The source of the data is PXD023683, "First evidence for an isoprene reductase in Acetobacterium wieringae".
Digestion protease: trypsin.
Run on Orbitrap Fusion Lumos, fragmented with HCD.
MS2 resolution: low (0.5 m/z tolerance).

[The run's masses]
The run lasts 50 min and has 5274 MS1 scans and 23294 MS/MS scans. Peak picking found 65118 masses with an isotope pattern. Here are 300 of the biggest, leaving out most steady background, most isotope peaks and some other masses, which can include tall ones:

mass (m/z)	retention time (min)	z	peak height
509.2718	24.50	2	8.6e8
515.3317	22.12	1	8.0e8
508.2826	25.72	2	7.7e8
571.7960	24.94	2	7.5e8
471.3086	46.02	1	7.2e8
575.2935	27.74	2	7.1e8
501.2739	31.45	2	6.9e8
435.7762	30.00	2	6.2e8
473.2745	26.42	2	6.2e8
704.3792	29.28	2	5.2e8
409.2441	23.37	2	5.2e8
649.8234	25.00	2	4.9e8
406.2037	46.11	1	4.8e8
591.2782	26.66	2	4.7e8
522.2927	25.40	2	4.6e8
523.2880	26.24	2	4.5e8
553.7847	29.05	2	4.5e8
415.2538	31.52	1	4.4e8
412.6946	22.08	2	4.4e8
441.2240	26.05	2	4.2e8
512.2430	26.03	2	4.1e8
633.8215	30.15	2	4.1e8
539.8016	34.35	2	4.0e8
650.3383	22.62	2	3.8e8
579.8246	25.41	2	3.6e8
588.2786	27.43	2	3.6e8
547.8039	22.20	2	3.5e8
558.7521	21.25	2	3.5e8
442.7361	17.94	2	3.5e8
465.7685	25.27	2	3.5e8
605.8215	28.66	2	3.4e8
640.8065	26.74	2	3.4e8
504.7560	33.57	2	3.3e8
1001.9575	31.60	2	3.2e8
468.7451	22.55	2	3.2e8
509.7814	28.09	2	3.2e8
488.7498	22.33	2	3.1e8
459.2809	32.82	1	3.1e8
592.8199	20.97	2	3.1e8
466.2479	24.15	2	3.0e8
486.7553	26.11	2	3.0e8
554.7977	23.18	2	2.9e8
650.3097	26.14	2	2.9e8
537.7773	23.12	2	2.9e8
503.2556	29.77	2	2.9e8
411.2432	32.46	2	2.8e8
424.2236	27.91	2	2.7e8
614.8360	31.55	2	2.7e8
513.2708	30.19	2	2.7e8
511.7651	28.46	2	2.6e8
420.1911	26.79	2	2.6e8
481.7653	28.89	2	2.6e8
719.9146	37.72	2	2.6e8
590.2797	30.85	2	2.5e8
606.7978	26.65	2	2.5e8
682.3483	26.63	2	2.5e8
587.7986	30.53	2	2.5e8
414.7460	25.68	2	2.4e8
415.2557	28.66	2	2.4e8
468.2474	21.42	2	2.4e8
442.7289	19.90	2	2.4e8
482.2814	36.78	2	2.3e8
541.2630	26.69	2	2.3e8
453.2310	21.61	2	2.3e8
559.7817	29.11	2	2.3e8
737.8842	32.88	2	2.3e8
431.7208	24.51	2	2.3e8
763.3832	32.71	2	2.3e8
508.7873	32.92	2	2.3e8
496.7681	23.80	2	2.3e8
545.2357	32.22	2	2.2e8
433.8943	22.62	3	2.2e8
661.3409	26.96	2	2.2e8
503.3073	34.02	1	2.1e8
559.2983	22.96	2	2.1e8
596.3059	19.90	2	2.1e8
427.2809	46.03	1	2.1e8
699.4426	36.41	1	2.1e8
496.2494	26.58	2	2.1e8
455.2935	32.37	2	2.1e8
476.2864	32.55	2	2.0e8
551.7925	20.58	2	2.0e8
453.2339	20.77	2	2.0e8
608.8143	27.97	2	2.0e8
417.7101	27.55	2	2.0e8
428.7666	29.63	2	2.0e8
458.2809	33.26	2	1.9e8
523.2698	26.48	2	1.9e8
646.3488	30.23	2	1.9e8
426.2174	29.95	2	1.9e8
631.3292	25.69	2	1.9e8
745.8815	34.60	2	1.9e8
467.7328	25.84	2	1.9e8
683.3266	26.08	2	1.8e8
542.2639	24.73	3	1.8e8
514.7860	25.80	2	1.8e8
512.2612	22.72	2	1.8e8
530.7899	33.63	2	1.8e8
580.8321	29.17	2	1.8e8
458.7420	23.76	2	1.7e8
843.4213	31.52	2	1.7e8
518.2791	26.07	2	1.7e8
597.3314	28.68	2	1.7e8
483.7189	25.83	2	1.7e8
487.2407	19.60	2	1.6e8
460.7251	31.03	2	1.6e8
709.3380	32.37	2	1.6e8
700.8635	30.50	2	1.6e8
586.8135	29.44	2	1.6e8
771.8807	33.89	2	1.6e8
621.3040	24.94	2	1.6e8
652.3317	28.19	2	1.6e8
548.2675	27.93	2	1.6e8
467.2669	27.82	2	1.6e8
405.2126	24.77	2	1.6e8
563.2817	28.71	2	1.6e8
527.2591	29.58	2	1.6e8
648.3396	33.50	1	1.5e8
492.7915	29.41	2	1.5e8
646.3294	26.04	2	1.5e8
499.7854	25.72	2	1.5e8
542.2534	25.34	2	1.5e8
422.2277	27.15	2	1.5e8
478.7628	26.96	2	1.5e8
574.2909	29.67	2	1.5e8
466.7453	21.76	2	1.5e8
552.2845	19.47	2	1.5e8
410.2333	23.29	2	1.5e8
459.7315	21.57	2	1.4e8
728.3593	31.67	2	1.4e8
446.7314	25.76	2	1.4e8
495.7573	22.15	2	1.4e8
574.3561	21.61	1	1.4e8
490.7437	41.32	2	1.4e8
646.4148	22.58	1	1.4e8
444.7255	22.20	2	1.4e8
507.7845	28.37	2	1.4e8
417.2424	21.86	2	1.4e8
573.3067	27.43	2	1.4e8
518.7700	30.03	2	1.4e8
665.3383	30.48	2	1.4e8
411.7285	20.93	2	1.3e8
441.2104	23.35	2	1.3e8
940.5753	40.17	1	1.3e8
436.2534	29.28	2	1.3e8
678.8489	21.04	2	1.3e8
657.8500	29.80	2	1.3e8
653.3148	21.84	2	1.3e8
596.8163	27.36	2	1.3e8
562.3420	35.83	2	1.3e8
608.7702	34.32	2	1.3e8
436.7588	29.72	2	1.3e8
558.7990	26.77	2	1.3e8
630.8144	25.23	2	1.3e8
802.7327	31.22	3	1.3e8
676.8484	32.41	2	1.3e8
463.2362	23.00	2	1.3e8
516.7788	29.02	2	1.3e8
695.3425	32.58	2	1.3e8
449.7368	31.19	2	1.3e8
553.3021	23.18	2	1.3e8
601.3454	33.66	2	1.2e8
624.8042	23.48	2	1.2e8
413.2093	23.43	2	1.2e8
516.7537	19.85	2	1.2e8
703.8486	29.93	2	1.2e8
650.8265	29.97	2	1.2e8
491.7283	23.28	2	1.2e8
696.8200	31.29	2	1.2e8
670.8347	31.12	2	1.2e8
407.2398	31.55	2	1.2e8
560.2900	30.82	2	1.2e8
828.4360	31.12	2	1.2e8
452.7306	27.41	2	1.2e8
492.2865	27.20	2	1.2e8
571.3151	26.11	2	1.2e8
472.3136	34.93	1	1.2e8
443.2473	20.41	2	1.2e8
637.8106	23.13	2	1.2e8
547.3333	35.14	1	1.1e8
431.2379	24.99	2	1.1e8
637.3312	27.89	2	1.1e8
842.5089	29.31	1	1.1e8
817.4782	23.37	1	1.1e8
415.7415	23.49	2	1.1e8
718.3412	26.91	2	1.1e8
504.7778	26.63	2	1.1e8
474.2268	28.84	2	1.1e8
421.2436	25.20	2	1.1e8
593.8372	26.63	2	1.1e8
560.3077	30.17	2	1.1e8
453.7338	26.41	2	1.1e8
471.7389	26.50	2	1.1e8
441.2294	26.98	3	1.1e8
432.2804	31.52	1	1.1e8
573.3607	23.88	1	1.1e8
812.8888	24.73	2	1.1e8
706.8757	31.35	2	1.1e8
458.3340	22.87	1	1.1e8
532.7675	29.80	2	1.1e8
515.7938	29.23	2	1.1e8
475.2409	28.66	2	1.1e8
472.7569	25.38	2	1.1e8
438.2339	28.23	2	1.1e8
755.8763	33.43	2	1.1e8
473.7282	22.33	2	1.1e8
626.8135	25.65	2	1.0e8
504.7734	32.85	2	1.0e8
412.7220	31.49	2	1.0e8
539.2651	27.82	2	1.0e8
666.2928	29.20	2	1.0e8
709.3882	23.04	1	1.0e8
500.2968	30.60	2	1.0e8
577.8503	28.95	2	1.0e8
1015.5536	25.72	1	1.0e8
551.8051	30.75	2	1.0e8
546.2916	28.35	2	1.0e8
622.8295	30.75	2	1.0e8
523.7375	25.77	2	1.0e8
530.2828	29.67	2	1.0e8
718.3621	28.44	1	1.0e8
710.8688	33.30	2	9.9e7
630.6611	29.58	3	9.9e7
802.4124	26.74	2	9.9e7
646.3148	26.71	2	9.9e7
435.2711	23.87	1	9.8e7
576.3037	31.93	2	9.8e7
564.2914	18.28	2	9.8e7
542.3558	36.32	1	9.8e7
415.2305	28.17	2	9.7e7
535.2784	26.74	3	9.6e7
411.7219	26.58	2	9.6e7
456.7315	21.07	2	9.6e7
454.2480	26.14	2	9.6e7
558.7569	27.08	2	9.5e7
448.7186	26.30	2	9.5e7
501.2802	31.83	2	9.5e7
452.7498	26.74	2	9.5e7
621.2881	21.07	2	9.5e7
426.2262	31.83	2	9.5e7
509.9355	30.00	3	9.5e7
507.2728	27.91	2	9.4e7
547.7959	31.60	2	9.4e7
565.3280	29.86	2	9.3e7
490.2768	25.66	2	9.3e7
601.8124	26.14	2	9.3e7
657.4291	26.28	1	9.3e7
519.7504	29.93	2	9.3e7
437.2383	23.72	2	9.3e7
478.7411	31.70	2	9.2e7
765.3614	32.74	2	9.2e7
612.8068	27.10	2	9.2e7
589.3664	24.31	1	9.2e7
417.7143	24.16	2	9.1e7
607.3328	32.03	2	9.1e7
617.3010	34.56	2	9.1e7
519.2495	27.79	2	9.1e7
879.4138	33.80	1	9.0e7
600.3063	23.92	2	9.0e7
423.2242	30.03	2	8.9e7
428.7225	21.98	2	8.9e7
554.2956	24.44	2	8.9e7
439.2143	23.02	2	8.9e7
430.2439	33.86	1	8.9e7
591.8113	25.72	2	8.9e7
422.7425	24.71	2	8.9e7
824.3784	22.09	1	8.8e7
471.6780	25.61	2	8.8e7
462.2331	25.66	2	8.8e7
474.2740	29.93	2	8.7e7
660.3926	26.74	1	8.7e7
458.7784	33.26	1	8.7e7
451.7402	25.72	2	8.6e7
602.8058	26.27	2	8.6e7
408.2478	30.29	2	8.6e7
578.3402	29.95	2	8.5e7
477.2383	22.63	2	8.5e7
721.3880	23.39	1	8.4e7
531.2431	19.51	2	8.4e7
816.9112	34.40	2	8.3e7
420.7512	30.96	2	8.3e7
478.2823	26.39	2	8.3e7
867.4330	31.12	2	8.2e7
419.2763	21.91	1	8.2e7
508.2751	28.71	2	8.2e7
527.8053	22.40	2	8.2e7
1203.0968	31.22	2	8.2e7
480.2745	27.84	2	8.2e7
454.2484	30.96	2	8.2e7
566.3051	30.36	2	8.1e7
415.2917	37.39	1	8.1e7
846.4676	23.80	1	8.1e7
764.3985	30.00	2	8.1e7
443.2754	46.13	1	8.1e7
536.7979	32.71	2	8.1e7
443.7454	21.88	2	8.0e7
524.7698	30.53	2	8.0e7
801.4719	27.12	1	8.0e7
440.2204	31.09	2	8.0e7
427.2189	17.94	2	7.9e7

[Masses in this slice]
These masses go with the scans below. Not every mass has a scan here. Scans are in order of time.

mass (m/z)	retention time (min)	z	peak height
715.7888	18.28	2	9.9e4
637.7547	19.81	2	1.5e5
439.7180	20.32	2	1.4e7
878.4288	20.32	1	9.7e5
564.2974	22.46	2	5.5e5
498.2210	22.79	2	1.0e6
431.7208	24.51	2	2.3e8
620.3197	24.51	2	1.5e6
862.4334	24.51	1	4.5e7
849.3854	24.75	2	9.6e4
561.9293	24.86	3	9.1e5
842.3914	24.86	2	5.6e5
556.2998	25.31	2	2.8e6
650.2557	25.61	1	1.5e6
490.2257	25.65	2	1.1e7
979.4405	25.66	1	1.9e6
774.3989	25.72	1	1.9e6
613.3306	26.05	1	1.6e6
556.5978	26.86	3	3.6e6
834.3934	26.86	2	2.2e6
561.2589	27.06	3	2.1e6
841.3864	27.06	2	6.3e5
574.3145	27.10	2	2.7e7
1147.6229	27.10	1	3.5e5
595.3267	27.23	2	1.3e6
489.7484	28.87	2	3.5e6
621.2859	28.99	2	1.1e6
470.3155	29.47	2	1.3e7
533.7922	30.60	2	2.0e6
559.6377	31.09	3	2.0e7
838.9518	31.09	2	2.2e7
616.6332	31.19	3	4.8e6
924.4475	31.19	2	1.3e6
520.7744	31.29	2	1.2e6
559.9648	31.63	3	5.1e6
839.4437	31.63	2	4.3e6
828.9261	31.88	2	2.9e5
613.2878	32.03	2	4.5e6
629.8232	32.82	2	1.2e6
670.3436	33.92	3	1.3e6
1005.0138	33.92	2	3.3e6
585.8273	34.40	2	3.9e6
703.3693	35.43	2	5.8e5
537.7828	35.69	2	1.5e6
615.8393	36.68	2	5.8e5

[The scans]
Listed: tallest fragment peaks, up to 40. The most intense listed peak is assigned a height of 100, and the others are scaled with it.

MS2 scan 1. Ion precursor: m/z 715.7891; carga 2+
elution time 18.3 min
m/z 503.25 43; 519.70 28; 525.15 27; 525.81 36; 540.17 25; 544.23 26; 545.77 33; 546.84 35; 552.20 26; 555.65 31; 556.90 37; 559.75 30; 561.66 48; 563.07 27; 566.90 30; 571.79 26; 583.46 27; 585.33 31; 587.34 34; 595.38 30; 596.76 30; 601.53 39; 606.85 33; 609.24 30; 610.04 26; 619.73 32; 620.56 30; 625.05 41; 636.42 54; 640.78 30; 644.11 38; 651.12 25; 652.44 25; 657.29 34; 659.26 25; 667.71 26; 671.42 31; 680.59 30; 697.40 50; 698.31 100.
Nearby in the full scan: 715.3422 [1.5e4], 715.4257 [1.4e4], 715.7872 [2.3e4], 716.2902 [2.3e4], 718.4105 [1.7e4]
Plausible peptides: not identified

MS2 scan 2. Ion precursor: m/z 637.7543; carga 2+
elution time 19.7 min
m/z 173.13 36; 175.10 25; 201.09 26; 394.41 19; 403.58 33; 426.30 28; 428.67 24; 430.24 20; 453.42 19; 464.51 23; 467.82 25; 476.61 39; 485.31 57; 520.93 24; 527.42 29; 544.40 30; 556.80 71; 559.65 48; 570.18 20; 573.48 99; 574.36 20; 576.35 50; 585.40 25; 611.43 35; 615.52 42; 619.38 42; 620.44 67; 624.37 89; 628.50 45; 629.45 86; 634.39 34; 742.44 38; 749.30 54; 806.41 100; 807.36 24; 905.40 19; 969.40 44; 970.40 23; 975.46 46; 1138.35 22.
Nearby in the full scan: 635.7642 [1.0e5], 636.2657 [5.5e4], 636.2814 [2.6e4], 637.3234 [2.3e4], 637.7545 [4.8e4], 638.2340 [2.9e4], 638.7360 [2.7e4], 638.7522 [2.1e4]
Plausible peptides: unknown

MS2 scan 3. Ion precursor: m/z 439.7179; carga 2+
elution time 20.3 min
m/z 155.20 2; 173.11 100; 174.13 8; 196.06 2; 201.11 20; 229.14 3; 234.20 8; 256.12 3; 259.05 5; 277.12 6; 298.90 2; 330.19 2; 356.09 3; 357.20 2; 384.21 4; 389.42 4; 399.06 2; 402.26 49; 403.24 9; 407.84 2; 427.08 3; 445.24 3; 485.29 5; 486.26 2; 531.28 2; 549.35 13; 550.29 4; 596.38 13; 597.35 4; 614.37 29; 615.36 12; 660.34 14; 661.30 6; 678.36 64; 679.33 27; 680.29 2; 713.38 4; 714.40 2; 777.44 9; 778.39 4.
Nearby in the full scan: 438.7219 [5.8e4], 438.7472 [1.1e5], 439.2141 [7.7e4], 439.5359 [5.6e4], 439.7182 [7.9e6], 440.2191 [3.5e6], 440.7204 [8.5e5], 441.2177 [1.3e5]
Plausible peptides:
1) TVEM[Oxidation]PASK (prob. 99%)
Peak assignments:
ion	m/z
y2	234.20
y4	402.26
y5	549.35
y6	678.36
y7	777.44
y7^2+	389.42
b2	201.11
b3	330.19
y4-18	384.21
y5-18	531.28
y6-18	660.34
a2	173.11
y4 iso1	403.24
y5 iso1	550.29
y6 iso1	679.33
y7 iso1	778.39

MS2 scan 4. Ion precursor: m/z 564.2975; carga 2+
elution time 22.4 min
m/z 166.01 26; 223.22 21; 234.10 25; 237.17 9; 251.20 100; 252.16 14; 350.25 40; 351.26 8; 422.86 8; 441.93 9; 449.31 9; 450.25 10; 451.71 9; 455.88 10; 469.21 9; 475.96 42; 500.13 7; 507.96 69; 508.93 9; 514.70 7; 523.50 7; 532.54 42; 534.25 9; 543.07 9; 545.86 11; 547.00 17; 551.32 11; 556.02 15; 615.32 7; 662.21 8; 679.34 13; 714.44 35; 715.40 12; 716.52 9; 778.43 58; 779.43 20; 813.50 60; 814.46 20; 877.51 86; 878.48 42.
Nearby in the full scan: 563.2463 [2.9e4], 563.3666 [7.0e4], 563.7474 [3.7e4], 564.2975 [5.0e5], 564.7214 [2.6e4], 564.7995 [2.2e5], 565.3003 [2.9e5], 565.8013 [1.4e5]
Plausible peptides:
1) LHVVQQM[Oxidation]EK (prob. 99%)
Peak assignments:
ion	m/z
y4	551.32
y5	679.34
y6	778.43
y7	877.51
y8^2+	507.96
b2	251.20
b3	350.25
b4	449.31
y4-17	534.25
y5-17	662.21
a2	223.22
b3 iso1	351.26
y6 iso1	779.43
y7 iso1	878.48

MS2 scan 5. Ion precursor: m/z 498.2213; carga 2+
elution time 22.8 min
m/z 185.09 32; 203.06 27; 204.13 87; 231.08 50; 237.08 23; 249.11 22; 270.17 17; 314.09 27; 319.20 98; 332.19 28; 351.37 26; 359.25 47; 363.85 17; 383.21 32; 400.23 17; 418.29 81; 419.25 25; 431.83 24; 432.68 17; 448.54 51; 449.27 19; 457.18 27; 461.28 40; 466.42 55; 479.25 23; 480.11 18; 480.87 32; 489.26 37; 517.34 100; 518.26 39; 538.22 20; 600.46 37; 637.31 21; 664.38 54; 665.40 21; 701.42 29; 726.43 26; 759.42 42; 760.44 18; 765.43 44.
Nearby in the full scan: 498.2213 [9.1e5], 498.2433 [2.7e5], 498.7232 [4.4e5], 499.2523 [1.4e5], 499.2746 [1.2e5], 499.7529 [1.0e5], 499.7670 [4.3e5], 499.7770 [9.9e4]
Plausible peptides:
1) DDTM[Oxidation]VVDGK (prob. 99%)
Peak assignments:
ion	m/z
y2	204.13
y3	319.20
y4	418.29
y5	517.34
y6	664.38
y7	765.43
y7^2+	383.21
b2	231.08
b3	332.19
b4	479.25
y4-18	400.23
b3-18	314.09
a2	203.06
parent-18^2+	489.26
y4 iso1	419.25
y5 iso1	518.26
y6 iso1	665.40

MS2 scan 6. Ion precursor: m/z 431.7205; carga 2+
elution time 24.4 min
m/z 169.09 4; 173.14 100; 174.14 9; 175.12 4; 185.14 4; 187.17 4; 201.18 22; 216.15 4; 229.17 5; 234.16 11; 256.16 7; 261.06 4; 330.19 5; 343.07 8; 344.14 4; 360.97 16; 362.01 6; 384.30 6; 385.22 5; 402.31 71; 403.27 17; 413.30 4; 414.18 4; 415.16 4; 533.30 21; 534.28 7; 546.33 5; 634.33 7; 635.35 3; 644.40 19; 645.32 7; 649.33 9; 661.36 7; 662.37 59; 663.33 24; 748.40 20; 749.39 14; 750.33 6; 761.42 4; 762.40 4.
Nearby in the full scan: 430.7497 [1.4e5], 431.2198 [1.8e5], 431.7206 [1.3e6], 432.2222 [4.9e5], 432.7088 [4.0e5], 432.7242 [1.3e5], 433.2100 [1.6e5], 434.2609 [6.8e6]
Compared with scan 3, the neutral mass is about 15.99 Da lighter. The peaks in common include scan 3's b2, b3, y2 and y4. Moved by the same mass: scan 3's y5 to 533.30, y6 to 662.37, y7 to 761.42.
Plausible peptides:
1) TVEMPASK (prob. 98%)
Peak assignments:
ion	m/z
y2	234.16
y4	402.31
y5	533.30
y6	662.37
y7	761.42
b2	201.18
b3	330.19
y2-18	216.15
y4-18	384.30
y6-18	644.40
a2	173.14
y4 iso1	403.27
y5 iso1	534.28
y6 iso1	663.33

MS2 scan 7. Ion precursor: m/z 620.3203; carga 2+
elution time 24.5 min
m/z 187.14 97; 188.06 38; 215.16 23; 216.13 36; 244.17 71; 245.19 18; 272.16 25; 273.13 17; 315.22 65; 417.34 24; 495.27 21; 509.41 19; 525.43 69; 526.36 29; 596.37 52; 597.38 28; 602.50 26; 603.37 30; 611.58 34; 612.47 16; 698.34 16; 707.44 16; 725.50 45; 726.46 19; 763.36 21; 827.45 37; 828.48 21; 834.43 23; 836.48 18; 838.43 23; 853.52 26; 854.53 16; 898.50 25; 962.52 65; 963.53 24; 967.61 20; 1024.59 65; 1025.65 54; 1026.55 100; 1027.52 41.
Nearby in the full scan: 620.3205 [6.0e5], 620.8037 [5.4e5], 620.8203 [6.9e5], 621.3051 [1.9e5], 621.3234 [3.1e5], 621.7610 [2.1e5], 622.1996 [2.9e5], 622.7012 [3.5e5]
Plausible peptides:
1) NTGNQEAPIAPK (prob. 99%)
Peak assignments:
ion	m/z
y2	244.17
y3	315.22
y5	525.43
y6	596.37
y7	725.50
y8	853.52
y9	967.61
y10	1024.59
b2	216.13
b3	273.13
y7-18	707.44
y8-17	836.48
b7-17	698.34
parent-18^2+	611.58
y5 iso1	526.36
y7 iso1	726.46
y8 iso1	854.53
y10 iso1	1025.65

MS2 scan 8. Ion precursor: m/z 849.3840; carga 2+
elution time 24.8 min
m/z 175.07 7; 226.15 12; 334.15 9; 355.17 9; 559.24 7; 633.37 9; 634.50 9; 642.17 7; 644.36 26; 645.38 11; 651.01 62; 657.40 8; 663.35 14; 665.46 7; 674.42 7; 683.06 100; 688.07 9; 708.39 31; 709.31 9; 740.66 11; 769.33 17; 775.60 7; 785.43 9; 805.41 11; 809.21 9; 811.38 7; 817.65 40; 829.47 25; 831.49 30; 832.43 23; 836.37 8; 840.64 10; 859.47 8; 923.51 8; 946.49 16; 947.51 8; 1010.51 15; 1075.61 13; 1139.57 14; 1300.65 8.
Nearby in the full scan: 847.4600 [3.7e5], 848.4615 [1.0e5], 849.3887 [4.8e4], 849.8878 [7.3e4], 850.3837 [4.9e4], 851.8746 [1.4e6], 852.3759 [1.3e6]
Plausible peptides:
1) FADPQESSKPM[Oxidation]SAMR (prob. 50%)
2) FADPQESSKPMSAM[Oxidation]R (prob. 45%)
The peaks do not settle the modification site.
Peak assignments for the first candidate:
ion	m/z
y1	175.07
y6	708.39
y7	836.37
y8	923.51
y9	1010.51
y10	1139.57
y12^2+	683.06
y13^2+	740.66
b3	334.15
b5	559.24
b7	775.60
b6 or b13-18^2+	688.07
parent-18^2+	840.64
y6 iso1	709.31

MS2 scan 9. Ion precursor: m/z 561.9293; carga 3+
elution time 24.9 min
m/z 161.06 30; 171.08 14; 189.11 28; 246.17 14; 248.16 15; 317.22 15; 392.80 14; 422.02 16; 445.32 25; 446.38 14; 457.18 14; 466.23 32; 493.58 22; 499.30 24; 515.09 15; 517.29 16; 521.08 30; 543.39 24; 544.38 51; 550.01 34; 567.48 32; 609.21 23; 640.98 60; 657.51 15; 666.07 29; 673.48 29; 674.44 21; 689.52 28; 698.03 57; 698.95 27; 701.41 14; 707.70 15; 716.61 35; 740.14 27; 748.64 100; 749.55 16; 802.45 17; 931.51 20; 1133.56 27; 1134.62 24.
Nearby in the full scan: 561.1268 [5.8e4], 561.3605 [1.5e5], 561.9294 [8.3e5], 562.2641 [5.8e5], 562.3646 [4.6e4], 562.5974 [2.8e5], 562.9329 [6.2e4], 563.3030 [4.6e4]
Plausible peptides:
1) STTNM[Oxidation]SDEEIDKAVK (prob. 99%)
Peak assignments:
ion	m/z
y2	246.17
y3	317.22
y4	445.32
y6	673.48
y7	802.45
y8	931.51
y8^2+	466.23
y10	1133.56
y10^2+	567.48
y11^2+	640.98
y12^2+	698.03
y13^2+	748.64
y13^3+	499.30
b2	189.11
y5-17	543.39
y7-18^2+	392.80
b2-18	171.08
a2	161.06
y10 iso1	1134.62

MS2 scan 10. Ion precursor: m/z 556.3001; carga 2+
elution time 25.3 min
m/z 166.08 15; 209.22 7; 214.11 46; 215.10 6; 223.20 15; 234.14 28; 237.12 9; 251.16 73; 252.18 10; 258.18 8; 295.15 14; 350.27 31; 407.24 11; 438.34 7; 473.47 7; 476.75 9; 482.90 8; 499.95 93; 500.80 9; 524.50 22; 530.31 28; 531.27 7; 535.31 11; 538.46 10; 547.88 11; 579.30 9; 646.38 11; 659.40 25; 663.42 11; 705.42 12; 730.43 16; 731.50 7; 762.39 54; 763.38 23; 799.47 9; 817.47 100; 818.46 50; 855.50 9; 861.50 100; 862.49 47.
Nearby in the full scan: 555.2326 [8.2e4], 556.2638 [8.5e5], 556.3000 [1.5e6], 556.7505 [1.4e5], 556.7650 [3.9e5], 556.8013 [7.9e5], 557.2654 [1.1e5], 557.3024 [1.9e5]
Relative to scan 4, the neutral mass is about 15.99 Da lighter. The peaks in common include that scan's b2 and b3. Shifted by that mass, divided by the ion's charge: scan 4's y4 to 535.31, y5 to 663.42, y6 to 762.39, y7 to 861.50, y8^2+ to 499.95.
Plausible peptides:
1) LHVVQQMEK (prob. 99%)
Peak assignments:
ion	m/z
y3	407.24
y4	535.31
y5	663.42
y6	762.39
y7	861.50
y8^2+	499.95
b2	251.16
b3	350.27
b6	705.42
y2-18	258.18
y5-17	646.38
b2-17	234.14
a2	223.20
y6 iso1	763.38
y7 iso1	862.49

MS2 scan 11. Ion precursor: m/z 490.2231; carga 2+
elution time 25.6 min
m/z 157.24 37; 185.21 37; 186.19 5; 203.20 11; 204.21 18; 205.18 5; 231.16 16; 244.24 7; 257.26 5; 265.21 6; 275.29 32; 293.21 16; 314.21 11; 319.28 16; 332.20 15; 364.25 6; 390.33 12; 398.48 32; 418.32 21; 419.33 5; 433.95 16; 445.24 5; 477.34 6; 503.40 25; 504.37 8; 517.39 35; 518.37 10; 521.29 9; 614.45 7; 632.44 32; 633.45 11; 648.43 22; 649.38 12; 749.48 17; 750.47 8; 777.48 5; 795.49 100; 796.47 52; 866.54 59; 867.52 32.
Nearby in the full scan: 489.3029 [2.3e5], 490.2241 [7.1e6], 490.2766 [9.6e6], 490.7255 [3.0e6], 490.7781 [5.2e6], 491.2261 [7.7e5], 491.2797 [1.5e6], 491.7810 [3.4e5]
Relative to scan 5, this peptide measures about 16.00 Da lighter. Recurring here: scan 5's b2, b3, y2, y3, y4 and y5. Moved by the same mass: that scan's y6 to 648.43, y7 to 749.48.
Plausible peptides:
1) DDTMVVDGK (prob. 99%)
Peak assignments:
ion	m/z
y2	204.21
y3	319.28
y4	418.32
y5	517.39
y6	648.43
y7	749.48
b2	231.16
b3	332.20
b3-18	314.21
b4-18	445.24
a2	203.20
y4 iso1	419.33
y5 iso1	518.37
y6 iso1	649.38
y7 iso1	750.47

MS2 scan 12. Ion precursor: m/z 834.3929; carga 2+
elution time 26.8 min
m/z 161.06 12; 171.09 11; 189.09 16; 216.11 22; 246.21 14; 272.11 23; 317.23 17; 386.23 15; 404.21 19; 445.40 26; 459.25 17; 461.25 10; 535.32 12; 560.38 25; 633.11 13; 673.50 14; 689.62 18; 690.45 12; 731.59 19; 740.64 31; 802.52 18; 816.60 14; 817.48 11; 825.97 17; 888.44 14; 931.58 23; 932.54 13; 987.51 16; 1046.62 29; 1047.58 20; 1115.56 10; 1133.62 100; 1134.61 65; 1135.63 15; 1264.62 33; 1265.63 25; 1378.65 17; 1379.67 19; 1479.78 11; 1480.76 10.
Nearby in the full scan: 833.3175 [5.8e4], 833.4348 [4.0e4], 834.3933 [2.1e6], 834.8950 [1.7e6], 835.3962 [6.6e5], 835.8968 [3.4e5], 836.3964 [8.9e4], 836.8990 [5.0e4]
Against scan 9, this peptide measures about 15.99 Da lighter. The peaks in common include scan 9's b2, y2, y3, y4, y6, y7, y8 and y10. Shifted by that mass, divided by the ion's charge: that scan's y11^2+ to 633.11, y13^2+ to 740.64.
Plausible peptides:
1) STTNMSDEEIDKAVK (prob. 99%)
Peak assignments:
ion	m/z
y2	246.21
y3	317.23
y4	445.40
y5	560.38
y6	673.50
y7	802.52
y8	931.58
y9	1046.62
y10	1133.62
y11	1264.62
y11^2+	633.11
y12	1378.65
y13	1479.78
y13^2+	740.64
b2	189.09
b4	404.21
b5	535.32
y10-18	1115.56
y13-18^2+	731.59
b2-18	171.09
b3-18	272.11
b4-18	386.23
a2	161.06
y8 iso1	932.54
y9 iso1	1047.58
y10 iso1	1134.61
y11 iso1	1265.63
y13 iso1	1480.76

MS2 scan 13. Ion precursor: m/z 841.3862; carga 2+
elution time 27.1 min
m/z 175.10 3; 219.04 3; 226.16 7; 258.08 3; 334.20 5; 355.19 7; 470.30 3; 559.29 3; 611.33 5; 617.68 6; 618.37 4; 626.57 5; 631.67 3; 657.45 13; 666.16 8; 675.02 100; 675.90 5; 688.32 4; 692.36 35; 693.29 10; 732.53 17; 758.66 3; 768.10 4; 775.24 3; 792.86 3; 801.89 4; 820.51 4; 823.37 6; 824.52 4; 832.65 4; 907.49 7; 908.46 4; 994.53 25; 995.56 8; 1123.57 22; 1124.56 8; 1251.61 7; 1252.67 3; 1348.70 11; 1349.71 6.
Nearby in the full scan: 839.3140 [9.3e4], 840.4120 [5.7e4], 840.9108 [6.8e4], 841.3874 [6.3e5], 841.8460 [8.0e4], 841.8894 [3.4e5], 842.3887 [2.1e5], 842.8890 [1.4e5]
Plausible peptides:
1) FADPQESSKPMSAMR (prob. 99%)
Peak assignments:
ion	m/z
y1	175.10
y6	692.36
y7	820.51
y8	907.49
y9	994.53
y10	1123.57
y11	1251.61
y11^2+	626.57
y12	1348.70
y12^2+	675.02
y13^2+	732.53
y14^2+	768.10
b2	219.04
b3	334.20
b5	559.29
b6	688.32
b7	775.24
parent-18^2+	832.65
y6 iso1	693.29
y8 iso1	908.46
y9 iso1	995.56
y10 iso1	1124.56
y11 iso1	1252.67
y12 iso1	1349.71

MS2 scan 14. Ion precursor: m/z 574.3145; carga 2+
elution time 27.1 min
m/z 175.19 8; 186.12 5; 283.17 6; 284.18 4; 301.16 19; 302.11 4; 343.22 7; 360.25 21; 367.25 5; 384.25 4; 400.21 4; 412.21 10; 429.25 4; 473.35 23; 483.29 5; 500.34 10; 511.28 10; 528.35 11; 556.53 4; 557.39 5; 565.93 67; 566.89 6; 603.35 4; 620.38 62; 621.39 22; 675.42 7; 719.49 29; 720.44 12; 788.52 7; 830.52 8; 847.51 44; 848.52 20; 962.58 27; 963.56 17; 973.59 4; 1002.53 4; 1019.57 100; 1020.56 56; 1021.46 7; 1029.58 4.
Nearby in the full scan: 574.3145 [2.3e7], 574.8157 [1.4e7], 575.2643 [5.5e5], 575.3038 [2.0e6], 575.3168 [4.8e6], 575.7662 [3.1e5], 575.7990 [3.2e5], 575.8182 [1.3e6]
Plausible peptides:
1) KGDQVFLGQR (prob. 99%)
Peak assignments:
ion	m/z
y1	175.19
y3	360.25
y4	473.35
y5	620.38
y6	719.49
y7	847.51
y8	962.58
y9	1019.57
b2	186.12
b3	301.16
b4	429.25
b5	528.35
b6	675.42
b7	788.52
b9	973.59
y3-17	343.22
y5-17	603.35
y7-17	830.52
y9-17	1002.53
b3-18	283.17
b4-17	412.21
b5-17	511.28
a5	500.34
y5 iso1	621.39
y6 iso1	720.44
y7 iso1	848.52
y8 iso1	963.56
y9 iso1	1020.56

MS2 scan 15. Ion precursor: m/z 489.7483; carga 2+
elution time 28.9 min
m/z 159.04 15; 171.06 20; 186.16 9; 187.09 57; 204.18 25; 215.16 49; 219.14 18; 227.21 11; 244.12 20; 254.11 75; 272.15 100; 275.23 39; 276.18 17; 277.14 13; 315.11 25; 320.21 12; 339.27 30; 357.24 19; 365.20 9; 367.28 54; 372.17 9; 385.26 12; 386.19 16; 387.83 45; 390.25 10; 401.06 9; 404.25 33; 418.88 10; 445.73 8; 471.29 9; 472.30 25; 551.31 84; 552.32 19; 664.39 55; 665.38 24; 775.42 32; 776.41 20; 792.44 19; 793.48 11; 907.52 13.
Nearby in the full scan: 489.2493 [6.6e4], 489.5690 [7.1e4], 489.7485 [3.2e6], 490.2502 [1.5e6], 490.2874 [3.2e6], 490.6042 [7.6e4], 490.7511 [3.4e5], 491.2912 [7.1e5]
Plausible peptides:
1) ADQLFEAGK (prob. 98%)
Peak assignments:
ion	m/z
y2	204.18
y3	275.23
y4	404.25
y5	551.31
y6	664.39
y7	792.44
y8	907.52
b2	187.09
b3	315.11
b7	775.42
y2-18	186.16
y4-18	386.19
a2	159.04
y5 iso1	552.32
y6 iso1	665.38
b7 iso1	776.41
y7 iso1	793.48

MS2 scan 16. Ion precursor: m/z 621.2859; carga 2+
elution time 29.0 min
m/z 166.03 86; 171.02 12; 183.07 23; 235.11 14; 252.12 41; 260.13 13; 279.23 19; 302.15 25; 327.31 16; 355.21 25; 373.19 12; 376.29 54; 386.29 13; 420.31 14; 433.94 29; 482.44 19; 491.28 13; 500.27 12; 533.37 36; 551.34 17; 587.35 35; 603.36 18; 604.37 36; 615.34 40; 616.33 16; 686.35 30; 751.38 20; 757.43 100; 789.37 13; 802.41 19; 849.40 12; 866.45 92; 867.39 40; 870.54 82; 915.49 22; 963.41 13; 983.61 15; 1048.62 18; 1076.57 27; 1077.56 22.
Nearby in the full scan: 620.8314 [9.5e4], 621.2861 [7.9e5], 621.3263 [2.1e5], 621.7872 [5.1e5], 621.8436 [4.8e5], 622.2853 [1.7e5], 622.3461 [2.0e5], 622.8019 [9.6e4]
Plausible peptides:
1) NHPALAM[Oxidation]DPIM[Oxidation] (prob. 99%)
Peak assignments:
ion	m/z
y1	166.03
y2	279.23
y3	376.29
y4	491.28
b2	252.12
b4	420.31
b5	533.37
b6	604.37
b7	751.38
b8	866.45
b8^2+	433.94
b9	963.41
b9^2+	482.44
b10	1076.57
b2-17	235.11
b6-17	587.35
b8-17	849.40
b8 iso1	867.39
b10 iso1	1077.56

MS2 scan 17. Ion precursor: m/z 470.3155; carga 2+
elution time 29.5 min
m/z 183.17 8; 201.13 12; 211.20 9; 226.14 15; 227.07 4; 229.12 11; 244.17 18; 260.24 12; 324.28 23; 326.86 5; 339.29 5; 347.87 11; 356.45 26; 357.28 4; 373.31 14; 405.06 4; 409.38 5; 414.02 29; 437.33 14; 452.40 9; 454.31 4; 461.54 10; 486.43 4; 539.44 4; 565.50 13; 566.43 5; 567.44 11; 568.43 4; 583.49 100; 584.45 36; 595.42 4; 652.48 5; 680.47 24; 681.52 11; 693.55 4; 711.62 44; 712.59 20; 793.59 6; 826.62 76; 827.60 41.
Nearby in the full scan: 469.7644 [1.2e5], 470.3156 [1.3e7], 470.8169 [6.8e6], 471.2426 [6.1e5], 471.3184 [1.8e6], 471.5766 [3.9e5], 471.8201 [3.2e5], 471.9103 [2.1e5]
Plausible peptides:
1) IDKPILLK (prob. 99%)
Peak assignments:
ion	m/z
y2	260.24
y3	373.31
y4	486.43
y5	583.49
y6	711.62
y6^2+	356.45
y7	826.62
y7^2+	414.02
b2	229.12
b3	357.28
b4	454.31
b5	567.44
b6	680.47
b7	793.59
y5-18	565.50
y6-18	693.55
b2-18	211.20
b3-18	339.29
b4-17	437.33
a2	201.13
a5	539.44
a6	652.48
parent-18^2+	461.54
b5 iso1	568.43
y5 iso1	584.45
b6 iso1	681.52
y6 iso1	712.59
y7 iso1	827.60

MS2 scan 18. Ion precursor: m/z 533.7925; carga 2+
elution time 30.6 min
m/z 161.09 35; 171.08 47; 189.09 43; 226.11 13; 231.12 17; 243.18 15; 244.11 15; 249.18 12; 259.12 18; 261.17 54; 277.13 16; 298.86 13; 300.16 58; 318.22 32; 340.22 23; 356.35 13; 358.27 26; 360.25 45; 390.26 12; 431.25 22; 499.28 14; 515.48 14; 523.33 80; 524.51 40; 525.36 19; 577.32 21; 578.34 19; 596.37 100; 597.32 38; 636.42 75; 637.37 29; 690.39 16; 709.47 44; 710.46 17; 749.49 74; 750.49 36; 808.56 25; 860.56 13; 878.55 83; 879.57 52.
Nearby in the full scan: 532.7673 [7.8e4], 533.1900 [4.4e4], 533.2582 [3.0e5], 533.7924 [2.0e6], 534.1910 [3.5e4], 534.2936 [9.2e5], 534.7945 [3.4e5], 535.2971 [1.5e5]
Plausible peptides:
1) STELLYVNK (prob. 99%)
Peak assignments:
ion	m/z
y2	261.17
y3	360.25
y4	523.33
y5	636.42
y6	749.49
y7	878.55
b2	189.09
b3	318.22
b4	431.25
y2-18	243.18
y2-17	244.11
y7-18	860.56
b2-18	171.08
b3-18	300.16
a2	161.09
y5 iso1	637.37
y6 iso1	750.49
y7 iso1	879.57

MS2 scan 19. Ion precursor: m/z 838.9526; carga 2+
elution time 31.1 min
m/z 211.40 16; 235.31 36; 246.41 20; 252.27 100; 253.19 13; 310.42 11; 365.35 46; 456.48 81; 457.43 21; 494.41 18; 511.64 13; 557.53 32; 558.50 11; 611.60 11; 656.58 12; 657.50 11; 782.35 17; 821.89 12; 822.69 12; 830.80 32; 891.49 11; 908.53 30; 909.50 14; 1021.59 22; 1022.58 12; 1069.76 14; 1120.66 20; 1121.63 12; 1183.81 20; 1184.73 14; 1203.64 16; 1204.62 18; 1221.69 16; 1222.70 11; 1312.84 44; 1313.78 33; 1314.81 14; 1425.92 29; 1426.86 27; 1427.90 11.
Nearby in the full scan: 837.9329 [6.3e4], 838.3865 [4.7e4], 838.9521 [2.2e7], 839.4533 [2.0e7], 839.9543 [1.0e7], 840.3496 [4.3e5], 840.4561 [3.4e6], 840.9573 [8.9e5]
Plausible peptides:
1) NHIENGQDIVTPLVK (prob. 99%)
Peak assignments:
ion	m/z
y2	246.41
y4	456.48
y5	557.53
y6	656.58
y10	1069.76
y11	1183.81
y12	1312.84
y13	1425.92
y14^2+	782.35
b2	252.27
b3	365.35
b4	494.41
b8	908.53
b9	1021.59
b9^2+	511.64
b10	1120.66
b11	1221.69
b11^2+	611.60
b2-17	235.31
b8-17	891.49
b11-18	1203.64
b11-17	1204.62
y4 iso1	457.43
y5 iso1	558.50
b8 iso1	909.50
b9 iso1	1022.58
b10 iso1	1121.63
y11 iso1	1184.73
b11 iso1	1222.70
y12 iso1	1313.78
y13 iso1	1426.86

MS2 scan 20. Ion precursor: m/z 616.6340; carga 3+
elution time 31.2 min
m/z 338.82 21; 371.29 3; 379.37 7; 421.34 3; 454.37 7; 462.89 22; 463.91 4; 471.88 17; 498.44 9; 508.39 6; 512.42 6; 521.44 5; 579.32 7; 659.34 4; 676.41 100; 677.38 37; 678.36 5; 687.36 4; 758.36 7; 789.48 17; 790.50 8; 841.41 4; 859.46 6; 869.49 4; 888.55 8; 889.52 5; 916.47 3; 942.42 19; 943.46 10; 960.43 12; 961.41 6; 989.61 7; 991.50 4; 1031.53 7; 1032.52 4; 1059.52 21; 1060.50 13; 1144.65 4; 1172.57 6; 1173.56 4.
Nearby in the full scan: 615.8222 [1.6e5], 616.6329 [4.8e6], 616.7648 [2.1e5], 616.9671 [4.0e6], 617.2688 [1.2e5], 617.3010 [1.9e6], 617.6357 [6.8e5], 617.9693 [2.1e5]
Plausible peptides:
1) GDRDENATTVIPAEGFR (prob. 99%)
Peak assignments:
ion	m/z
y3	379.37
y4	508.39
y5	579.32
y6	676.41
y6^2+	338.82
y7	789.48
y8	888.55
y9	989.61
b6	687.36
b7	758.36
b8	859.46
b9	960.43
b10	1059.52
b11	1172.57
b8-18	841.41
b8-18^2+	421.34
b9-18	942.42
b9-18^2+	471.88
y6 iso1	677.38
y7 iso1	790.50
y8 iso1	889.52
b9-18 iso1	943.46
b9 iso1	961.41
b10 iso1	1060.50
b11 iso1	1173.56

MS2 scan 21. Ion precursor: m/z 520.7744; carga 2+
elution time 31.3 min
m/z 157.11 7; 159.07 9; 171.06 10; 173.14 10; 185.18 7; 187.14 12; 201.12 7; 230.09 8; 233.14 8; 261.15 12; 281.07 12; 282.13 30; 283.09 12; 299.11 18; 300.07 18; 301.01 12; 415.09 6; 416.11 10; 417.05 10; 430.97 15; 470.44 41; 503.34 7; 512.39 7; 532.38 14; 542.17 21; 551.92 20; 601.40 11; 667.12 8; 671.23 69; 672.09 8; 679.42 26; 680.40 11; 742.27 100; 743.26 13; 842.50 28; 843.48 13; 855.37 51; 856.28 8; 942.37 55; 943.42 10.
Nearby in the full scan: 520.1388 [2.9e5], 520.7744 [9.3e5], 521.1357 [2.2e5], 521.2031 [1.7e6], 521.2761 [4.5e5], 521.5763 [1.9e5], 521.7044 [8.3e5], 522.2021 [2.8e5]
Plausible peptides:
1) TPYFTGLNK (prob. 98%)
Peak assignments:
ion	m/z
y2	261.15
y5	532.38
y6	679.42
y7	842.50
y8^2+	470.44
a2	171.06
y6 iso1	680.40
y7 iso1	843.48

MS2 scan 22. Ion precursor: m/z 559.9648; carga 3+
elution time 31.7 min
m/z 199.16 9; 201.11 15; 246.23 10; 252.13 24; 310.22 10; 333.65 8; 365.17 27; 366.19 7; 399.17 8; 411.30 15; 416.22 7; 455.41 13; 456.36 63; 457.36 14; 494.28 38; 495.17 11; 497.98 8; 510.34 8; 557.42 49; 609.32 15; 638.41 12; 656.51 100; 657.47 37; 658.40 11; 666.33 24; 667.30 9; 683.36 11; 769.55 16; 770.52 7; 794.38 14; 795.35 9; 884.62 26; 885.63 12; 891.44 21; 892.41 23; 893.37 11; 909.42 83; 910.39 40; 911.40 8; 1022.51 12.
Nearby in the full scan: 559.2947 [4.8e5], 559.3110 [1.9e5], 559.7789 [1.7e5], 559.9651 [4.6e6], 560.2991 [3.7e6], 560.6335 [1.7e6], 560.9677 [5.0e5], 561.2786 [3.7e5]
Compared with scan 19, this peptide measures about 0.98 Da heavier. The peaks in common include that scan's b2, b3, b4, y2, y4, y5 and y6.
Plausible peptides:
1) NHIEN[Deamidated]GQDIVTPLVK (prob. 95%)
Peak assignments:
ion	m/z
y2	246.23
y4	456.36
y5	557.42
y6	656.51
y7	769.55
y8	884.62
b2	252.13
b3	365.17
b4	494.28
b5	609.32
b6	666.33
b6^2+	333.65
b7	794.38
b8	909.42
b8^2+	455.41
b9	1022.51
y9-18^2+	497.98
b8-18	891.44
b8-17	892.41
y6-18 or a6	638.41
b3 iso1	366.19
y4 iso1	457.36
b4 iso1	495.17
b6 iso1	667.30
y7 iso1	770.52
b7 iso1	795.35
y8 iso1	885.63
b8-17 iso1	893.37
b8 iso1	910.39

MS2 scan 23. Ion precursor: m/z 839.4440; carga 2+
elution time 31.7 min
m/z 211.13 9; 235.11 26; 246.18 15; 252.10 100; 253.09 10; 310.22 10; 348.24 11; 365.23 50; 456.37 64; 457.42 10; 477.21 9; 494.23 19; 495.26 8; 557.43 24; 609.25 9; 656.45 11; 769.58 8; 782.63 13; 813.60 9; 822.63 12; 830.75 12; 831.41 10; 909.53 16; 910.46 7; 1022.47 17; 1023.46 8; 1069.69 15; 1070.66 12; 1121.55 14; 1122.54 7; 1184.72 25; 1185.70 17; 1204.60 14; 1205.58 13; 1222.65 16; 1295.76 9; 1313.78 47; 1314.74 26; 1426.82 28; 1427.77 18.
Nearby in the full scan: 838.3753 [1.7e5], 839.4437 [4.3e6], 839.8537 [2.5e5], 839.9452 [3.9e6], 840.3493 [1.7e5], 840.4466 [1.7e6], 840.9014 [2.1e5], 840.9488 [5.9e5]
Same neutral mass as scan 22, in a different charge state and at about the same time. Shared peaks include scan 22's b5, b8, b9, y2, y4, y5, y6 and y7.
Plausible peptides:
1) NHIEN[Deamidated]GQDIVTPLVK (prob. 98%)
Peak assignments:
ion	m/z
y2	246.18
y4	456.37
y5	557.43
y6	656.45
y7	769.58
y10	1069.69
y11	1184.72
y12	1313.78
y13	1426.82
y14^2+	782.63
b2	252.10
b3	365.23
b4	494.23
b5	609.25
b8	909.53
b9	1022.47
b10	1121.55
b11	1222.65
y12-18	1295.76
b2-17	235.11
b3-17	348.24
b4-17	477.21
b11-18	1204.60
parent-18^2+	830.75
y4 iso1	457.42
b4 iso1	495.26
b8 iso1	910.46
b9 iso1	1023.46
y10 iso1	1070.66
b10 iso1	1122.54
y11 iso1	1185.70
y12 iso1	1314.74
y13 iso1	1427.77

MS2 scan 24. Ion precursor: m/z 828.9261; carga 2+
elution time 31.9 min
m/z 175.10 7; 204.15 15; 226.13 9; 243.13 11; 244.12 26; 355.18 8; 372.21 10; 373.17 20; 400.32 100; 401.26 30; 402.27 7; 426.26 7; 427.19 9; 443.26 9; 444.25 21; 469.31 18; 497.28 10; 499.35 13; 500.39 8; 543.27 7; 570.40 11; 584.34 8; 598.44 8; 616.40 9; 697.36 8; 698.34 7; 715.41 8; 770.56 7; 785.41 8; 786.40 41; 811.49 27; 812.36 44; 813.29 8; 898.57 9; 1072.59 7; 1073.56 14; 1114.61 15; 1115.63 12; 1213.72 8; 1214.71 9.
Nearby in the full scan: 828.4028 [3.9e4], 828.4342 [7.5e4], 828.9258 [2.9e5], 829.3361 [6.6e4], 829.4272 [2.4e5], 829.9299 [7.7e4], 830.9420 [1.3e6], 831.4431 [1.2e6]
Plausible peptides:
1) N[Deamidated]QEAVDTGASIAVPVGK (prob. 75%)
2) NQ[Deamidated]EAVDTGASIAVPVGK (prob. 20%)
The peaks do not settle the modification site.
Peak assignments for the first candidate:
ion	m/z
y2	204.15
y4	400.32
y5	499.35
y6	570.40
y8	770.56
y10	898.57
y12	1114.61
y13	1213.72
b2	244.12
b3	373.17
b4	444.25
b5	543.27
y13-18^2+	598.44
b2-18	226.13
b3-18	355.18
b4-18	426.26
b4-17	427.19
y4 iso1	401.26
y12 iso1	1115.63

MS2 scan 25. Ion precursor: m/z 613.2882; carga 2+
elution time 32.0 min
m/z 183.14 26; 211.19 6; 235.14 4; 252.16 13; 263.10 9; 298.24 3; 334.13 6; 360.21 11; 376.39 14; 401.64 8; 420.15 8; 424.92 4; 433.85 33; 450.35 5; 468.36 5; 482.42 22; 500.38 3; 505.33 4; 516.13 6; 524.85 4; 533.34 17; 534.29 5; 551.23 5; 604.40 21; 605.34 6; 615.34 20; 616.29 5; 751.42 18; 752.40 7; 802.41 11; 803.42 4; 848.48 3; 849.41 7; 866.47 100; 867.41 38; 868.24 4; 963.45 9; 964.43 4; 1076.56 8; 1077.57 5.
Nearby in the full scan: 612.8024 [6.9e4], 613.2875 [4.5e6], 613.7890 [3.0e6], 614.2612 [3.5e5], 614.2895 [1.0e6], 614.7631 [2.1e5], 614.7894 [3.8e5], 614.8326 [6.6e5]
Compared with scan 16, the neutral mass is about 16.00 Da lighter. Recurring here: that scan's b4, b5, b7, b8, b8^2+, b9, b9^2+ and b10. Moved by the same mass: scan 16's y2 to 263.10, y3 to 360.21.
Plausible peptides:
1) NHPALAM[Oxidation]DPIM (prob. 99%)
Peak assignments:
ion	m/z
y2	263.10
y3	360.21
b2	252.16
b4	420.15
b5	533.34
b7	751.42
b7^2+	376.39
b8	866.47
b8^2+	433.85
b9	963.45
b9^2+	482.42
b10	1076.56
b2-17	235.14
b8-18	848.48
b8-17	849.41
a5	505.33
b5 iso1	534.29
b7 iso1	752.40
b8 iso1	867.41
b9 iso1	964.43
b10 iso1	1077.57

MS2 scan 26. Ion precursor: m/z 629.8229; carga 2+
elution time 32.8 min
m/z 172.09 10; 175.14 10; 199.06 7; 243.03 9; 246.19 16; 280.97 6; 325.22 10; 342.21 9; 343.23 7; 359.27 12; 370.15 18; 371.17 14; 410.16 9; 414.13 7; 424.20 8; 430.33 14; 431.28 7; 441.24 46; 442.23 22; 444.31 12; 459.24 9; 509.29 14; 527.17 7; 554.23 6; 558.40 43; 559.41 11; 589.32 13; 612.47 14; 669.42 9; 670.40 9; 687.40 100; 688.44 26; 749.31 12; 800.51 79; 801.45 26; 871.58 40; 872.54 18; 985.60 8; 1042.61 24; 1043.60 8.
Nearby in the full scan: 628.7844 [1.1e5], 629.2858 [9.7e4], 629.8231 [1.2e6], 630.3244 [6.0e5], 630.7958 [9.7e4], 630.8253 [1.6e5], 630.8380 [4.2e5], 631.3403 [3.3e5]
Plausible peptides:
1) ESGNALEQALAR (prob. 99%)
Peak assignments:
ion	m/z
y1	175.14
y3	359.27
y4	430.33
y5	558.40
y6	687.40
y7	800.51
y8	871.58
y9	985.60
y10	1042.61
b5	459.24
y3-17	342.21
y6-18	669.42
b2-18	199.06
b4-18	370.15
b5-18	441.24
b6-18	554.23
y2 or a3	246.19
y5 iso1	559.41
y6 iso1	688.44
y7 iso1	801.45
y8 iso1	872.54
y10 iso1	1043.60

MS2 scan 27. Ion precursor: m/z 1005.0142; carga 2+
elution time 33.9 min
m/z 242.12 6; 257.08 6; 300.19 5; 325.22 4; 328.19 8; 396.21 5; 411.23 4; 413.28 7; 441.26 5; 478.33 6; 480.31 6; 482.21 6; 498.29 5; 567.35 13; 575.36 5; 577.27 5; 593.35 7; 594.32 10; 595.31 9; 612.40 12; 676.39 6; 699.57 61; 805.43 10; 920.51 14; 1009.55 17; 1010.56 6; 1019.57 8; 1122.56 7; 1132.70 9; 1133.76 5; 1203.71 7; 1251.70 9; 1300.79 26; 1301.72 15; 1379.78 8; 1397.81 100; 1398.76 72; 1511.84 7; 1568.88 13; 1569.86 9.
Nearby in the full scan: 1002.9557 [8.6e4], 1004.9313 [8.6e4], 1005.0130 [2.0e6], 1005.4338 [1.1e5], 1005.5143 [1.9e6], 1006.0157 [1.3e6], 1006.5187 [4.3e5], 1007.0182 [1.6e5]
Plausible peptides:
1) AIGAGAGNPPALVDETADIEK (prob. 99%)
Peak assignments:
ion	m/z
y5	575.36
y6	676.39
y7	805.43
y8	920.51
y9	1019.57
y10	1132.70
y11	1203.71
y12	1300.79
y13	1397.81
y13^2+	699.57
y14	1511.84
y15	1568.88
b3	242.12
b6	441.26
b7	498.29
b8	612.40
y11-18^2+	593.35
y13-18	1379.78
b7-18	480.31
b8-18	594.32
a6	413.28
y10 iso1	1133.76
y12 iso1	1301.72
y13 iso1	1398.76
y15 iso1	1569.86

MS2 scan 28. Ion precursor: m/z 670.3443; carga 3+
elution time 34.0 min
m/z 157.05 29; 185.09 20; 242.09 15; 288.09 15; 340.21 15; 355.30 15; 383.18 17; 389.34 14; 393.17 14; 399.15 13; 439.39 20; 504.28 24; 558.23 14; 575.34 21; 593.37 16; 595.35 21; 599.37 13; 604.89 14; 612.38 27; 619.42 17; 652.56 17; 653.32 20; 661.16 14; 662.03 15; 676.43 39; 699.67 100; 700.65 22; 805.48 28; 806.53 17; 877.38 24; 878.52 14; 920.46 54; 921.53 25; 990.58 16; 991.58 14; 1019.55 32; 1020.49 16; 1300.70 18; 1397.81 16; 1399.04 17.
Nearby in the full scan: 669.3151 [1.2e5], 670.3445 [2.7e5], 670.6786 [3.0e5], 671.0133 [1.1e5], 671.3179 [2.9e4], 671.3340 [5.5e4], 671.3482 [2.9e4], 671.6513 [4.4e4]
The same neutral mass as scan 27, in a different charge state and at about the same time. Recurring here: that scan's y5, y6, y7, y8, y9, y12, y13 and y13^2+.
Plausible peptides:
1) AIGAGAGNPPALVDETADIEK (prob. 99%)
Peak assignments:
ion	m/z
y3	389.34
y4	504.28
y5	575.34
y6	676.43
y7	805.48
y8	920.46
y9	1019.55
y12	1300.70
y13	1397.81
y13^2+	699.67
b2	185.09
b3	242.09
b8	612.38
b9^2+	355.30
b11	877.38
b11^2+	439.39
b12	990.58
y11-18^2+	593.37
b8-17	595.35
b11 iso1	878.52
y8 iso1	921.53
y9 iso1	1020.49

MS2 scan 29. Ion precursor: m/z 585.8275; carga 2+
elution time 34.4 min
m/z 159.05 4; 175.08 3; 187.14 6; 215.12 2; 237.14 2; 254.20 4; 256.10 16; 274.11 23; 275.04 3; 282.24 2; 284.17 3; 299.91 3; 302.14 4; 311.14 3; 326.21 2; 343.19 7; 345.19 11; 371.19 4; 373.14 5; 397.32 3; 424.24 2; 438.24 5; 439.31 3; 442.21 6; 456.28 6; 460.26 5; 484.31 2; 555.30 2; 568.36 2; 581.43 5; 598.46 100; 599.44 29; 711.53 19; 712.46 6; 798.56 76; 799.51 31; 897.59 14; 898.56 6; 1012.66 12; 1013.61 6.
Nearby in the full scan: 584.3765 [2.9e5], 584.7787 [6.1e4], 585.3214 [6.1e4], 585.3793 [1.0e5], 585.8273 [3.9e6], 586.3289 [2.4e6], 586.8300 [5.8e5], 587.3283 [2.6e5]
Plausible peptides:
1) ASDVSIPNVLR (prob. 99%)
Peak assignments:
ion	m/z
y1	175.08
y5	598.46
y5^2+	299.91
y6	711.53
y7	798.56
y8	897.59
y9	1012.66
b2	159.05
b3	274.11
b4	373.14
b5	460.26
y4-17	484.31
y5-17	581.43
b3-18	256.10
b5-18	442.21
b6-18	555.30
a4	345.19
y5 iso1	599.44
y6 iso1	712.46
y7 iso1	799.51
y8 iso1	898.56
y9 iso1	1013.61

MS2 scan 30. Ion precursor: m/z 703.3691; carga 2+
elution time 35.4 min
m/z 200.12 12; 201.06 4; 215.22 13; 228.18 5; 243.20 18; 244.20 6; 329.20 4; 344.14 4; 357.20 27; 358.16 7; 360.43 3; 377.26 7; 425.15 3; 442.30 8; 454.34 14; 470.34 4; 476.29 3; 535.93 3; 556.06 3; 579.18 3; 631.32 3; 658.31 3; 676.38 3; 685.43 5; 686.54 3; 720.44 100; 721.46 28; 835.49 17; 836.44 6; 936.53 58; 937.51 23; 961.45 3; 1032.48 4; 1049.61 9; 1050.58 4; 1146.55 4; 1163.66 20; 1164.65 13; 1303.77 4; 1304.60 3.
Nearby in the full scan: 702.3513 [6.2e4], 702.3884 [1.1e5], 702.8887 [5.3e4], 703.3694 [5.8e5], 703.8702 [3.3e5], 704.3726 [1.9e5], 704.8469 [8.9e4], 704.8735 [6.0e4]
Plausible peptides:
1) LENITDPFVTTR (prob. 99%)
Peak assignments:
ion	m/z
y3	377.26
y4	476.29
y6	720.44
y7	835.49
y8	936.53
y9	1049.61
y10	1163.66
b2	243.20
b3	357.20
b4	470.34
y10-17	1146.55
a2	215.22
a3	329.20
a4	442.30
a6	658.31
b3 iso1	358.16
y6 iso1	721.46
y7 iso1	836.44
y8 iso1	937.51
y9 iso1	1050.58
y10 iso1	1164.65

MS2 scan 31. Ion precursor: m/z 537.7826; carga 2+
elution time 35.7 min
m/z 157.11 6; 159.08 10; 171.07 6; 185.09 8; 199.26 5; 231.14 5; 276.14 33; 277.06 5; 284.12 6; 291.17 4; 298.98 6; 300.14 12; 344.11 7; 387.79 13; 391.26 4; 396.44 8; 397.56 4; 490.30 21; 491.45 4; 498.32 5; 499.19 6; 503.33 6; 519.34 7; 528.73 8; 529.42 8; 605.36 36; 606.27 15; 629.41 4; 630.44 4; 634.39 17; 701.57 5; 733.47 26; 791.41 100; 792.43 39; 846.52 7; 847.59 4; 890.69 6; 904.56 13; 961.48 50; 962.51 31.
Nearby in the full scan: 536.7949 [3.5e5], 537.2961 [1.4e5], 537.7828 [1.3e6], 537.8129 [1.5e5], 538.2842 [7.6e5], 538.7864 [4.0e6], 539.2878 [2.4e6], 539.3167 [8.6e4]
Plausible peptides:
1) IGIWDVDTR (prob. 99%)
Peak assignments:
ion	m/z
y2	276.14
y3	391.26
y4	490.30
y5	605.36
y6	791.41
y6^2+	396.44
y7	904.56
y8	961.48
b2	171.07
b3	284.12
y1-18	157.11
parent-18^2+	528.73
immonium W	159.08
y4 iso1	491.45
y5 iso1	606.27
y6 iso1	792.43
y8 iso1	962.51

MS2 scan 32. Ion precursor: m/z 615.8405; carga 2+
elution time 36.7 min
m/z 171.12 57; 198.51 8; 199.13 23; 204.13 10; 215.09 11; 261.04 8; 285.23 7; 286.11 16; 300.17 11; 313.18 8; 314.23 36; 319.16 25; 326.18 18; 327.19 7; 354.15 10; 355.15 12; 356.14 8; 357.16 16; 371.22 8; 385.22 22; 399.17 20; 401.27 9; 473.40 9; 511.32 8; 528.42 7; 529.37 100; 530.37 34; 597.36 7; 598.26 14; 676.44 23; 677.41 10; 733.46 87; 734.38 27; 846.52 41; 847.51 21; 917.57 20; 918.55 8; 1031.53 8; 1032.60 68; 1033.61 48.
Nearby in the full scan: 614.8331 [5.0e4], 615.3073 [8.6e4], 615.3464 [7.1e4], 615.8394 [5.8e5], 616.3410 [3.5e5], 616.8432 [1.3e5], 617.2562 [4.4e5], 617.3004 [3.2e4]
Plausible peptides:
1) VVN[Deamidated]ALGFPIDGK (prob. 98%)
Peak assignments:
ion	m/z
y2	204.13
y3	319.16
y5	529.37
y6	676.44
y7	733.46
y8	846.52
y9	917.57
y10	1032.60
b2	199.13
b3	314.23
b4	385.22
y5-18	511.32
a2	171.12
a3	286.11
y5 iso1	530.37
y6 iso1	677.41
y7 iso1	734.38
y8 iso1	847.51
y9 iso1	918.55
y10 iso1	1033.61

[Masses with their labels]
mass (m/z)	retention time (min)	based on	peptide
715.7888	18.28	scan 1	unknown
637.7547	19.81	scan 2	unknown
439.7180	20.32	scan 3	TVEM[Oxidation]PASK
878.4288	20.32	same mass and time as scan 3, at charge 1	TVEM[Oxidation]PASK
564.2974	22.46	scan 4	LHVVQQM[Oxidation]EK
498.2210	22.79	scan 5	DDTM[Oxidation]VVDGK
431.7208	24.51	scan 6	TVEMPASK
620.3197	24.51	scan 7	NTGNQEAPIAPK
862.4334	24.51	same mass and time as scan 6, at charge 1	TVEMPASK
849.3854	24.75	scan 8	FADPQESSKPM[Oxidation]SAMR (site uncertain)
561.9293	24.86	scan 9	STTNM[Oxidation]SDEEIDKAVK
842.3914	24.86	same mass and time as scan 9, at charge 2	STTNM[Oxidation]SDEEIDKAVK
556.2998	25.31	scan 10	LHVVQQMEK
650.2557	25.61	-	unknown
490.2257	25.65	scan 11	DDTMVVDGK
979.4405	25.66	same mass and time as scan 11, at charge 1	DDTMVVDGK
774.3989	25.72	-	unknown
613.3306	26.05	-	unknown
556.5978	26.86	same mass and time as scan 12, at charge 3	STTNMSDEEIDKAVK
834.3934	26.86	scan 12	STTNMSDEEIDKAVK
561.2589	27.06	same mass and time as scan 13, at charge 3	FADPQESSKPMSAMR
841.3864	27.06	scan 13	FADPQESSKPMSAMR
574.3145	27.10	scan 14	KGDQVFLGQR
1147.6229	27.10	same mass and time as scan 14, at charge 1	KGDQVFLGQR
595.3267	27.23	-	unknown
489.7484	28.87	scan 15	ADQLFEAGK
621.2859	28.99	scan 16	NHPALAM[Oxidation]DPIM[Oxidation]
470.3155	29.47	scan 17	IDKPILLK
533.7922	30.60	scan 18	STELLYVNK
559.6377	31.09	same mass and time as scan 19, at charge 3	NHIENGQDIVTPLVK
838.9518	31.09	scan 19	NHIENGQDIVTPLVK
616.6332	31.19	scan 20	GDRDENATTVIPAEGFR
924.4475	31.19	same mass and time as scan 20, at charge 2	GDRDENATTVIPAEGFR
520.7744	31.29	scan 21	TPYFTGLNK
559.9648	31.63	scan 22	NHIEN[Deamidated]GQDIVTPLVK
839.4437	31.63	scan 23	NHIEN[Deamidated]GQDIVTPLVK
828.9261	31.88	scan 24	N[Deamidated]QEAVDTGASIAVPVGK (site uncertain)
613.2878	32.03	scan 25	NHPALAM[Oxidation]DPIM
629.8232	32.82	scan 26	ESGNALEQALAR
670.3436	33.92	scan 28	AIGAGAGNPPALVDETADIEK
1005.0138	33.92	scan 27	AIGAGAGNPPALVDETADIEK
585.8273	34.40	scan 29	ASDVSIPNVLR
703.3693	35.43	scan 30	LENITDPFVTTR
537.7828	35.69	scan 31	IGIWDVDTR
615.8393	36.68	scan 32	VVN[Deamidated]ALGFPIDGK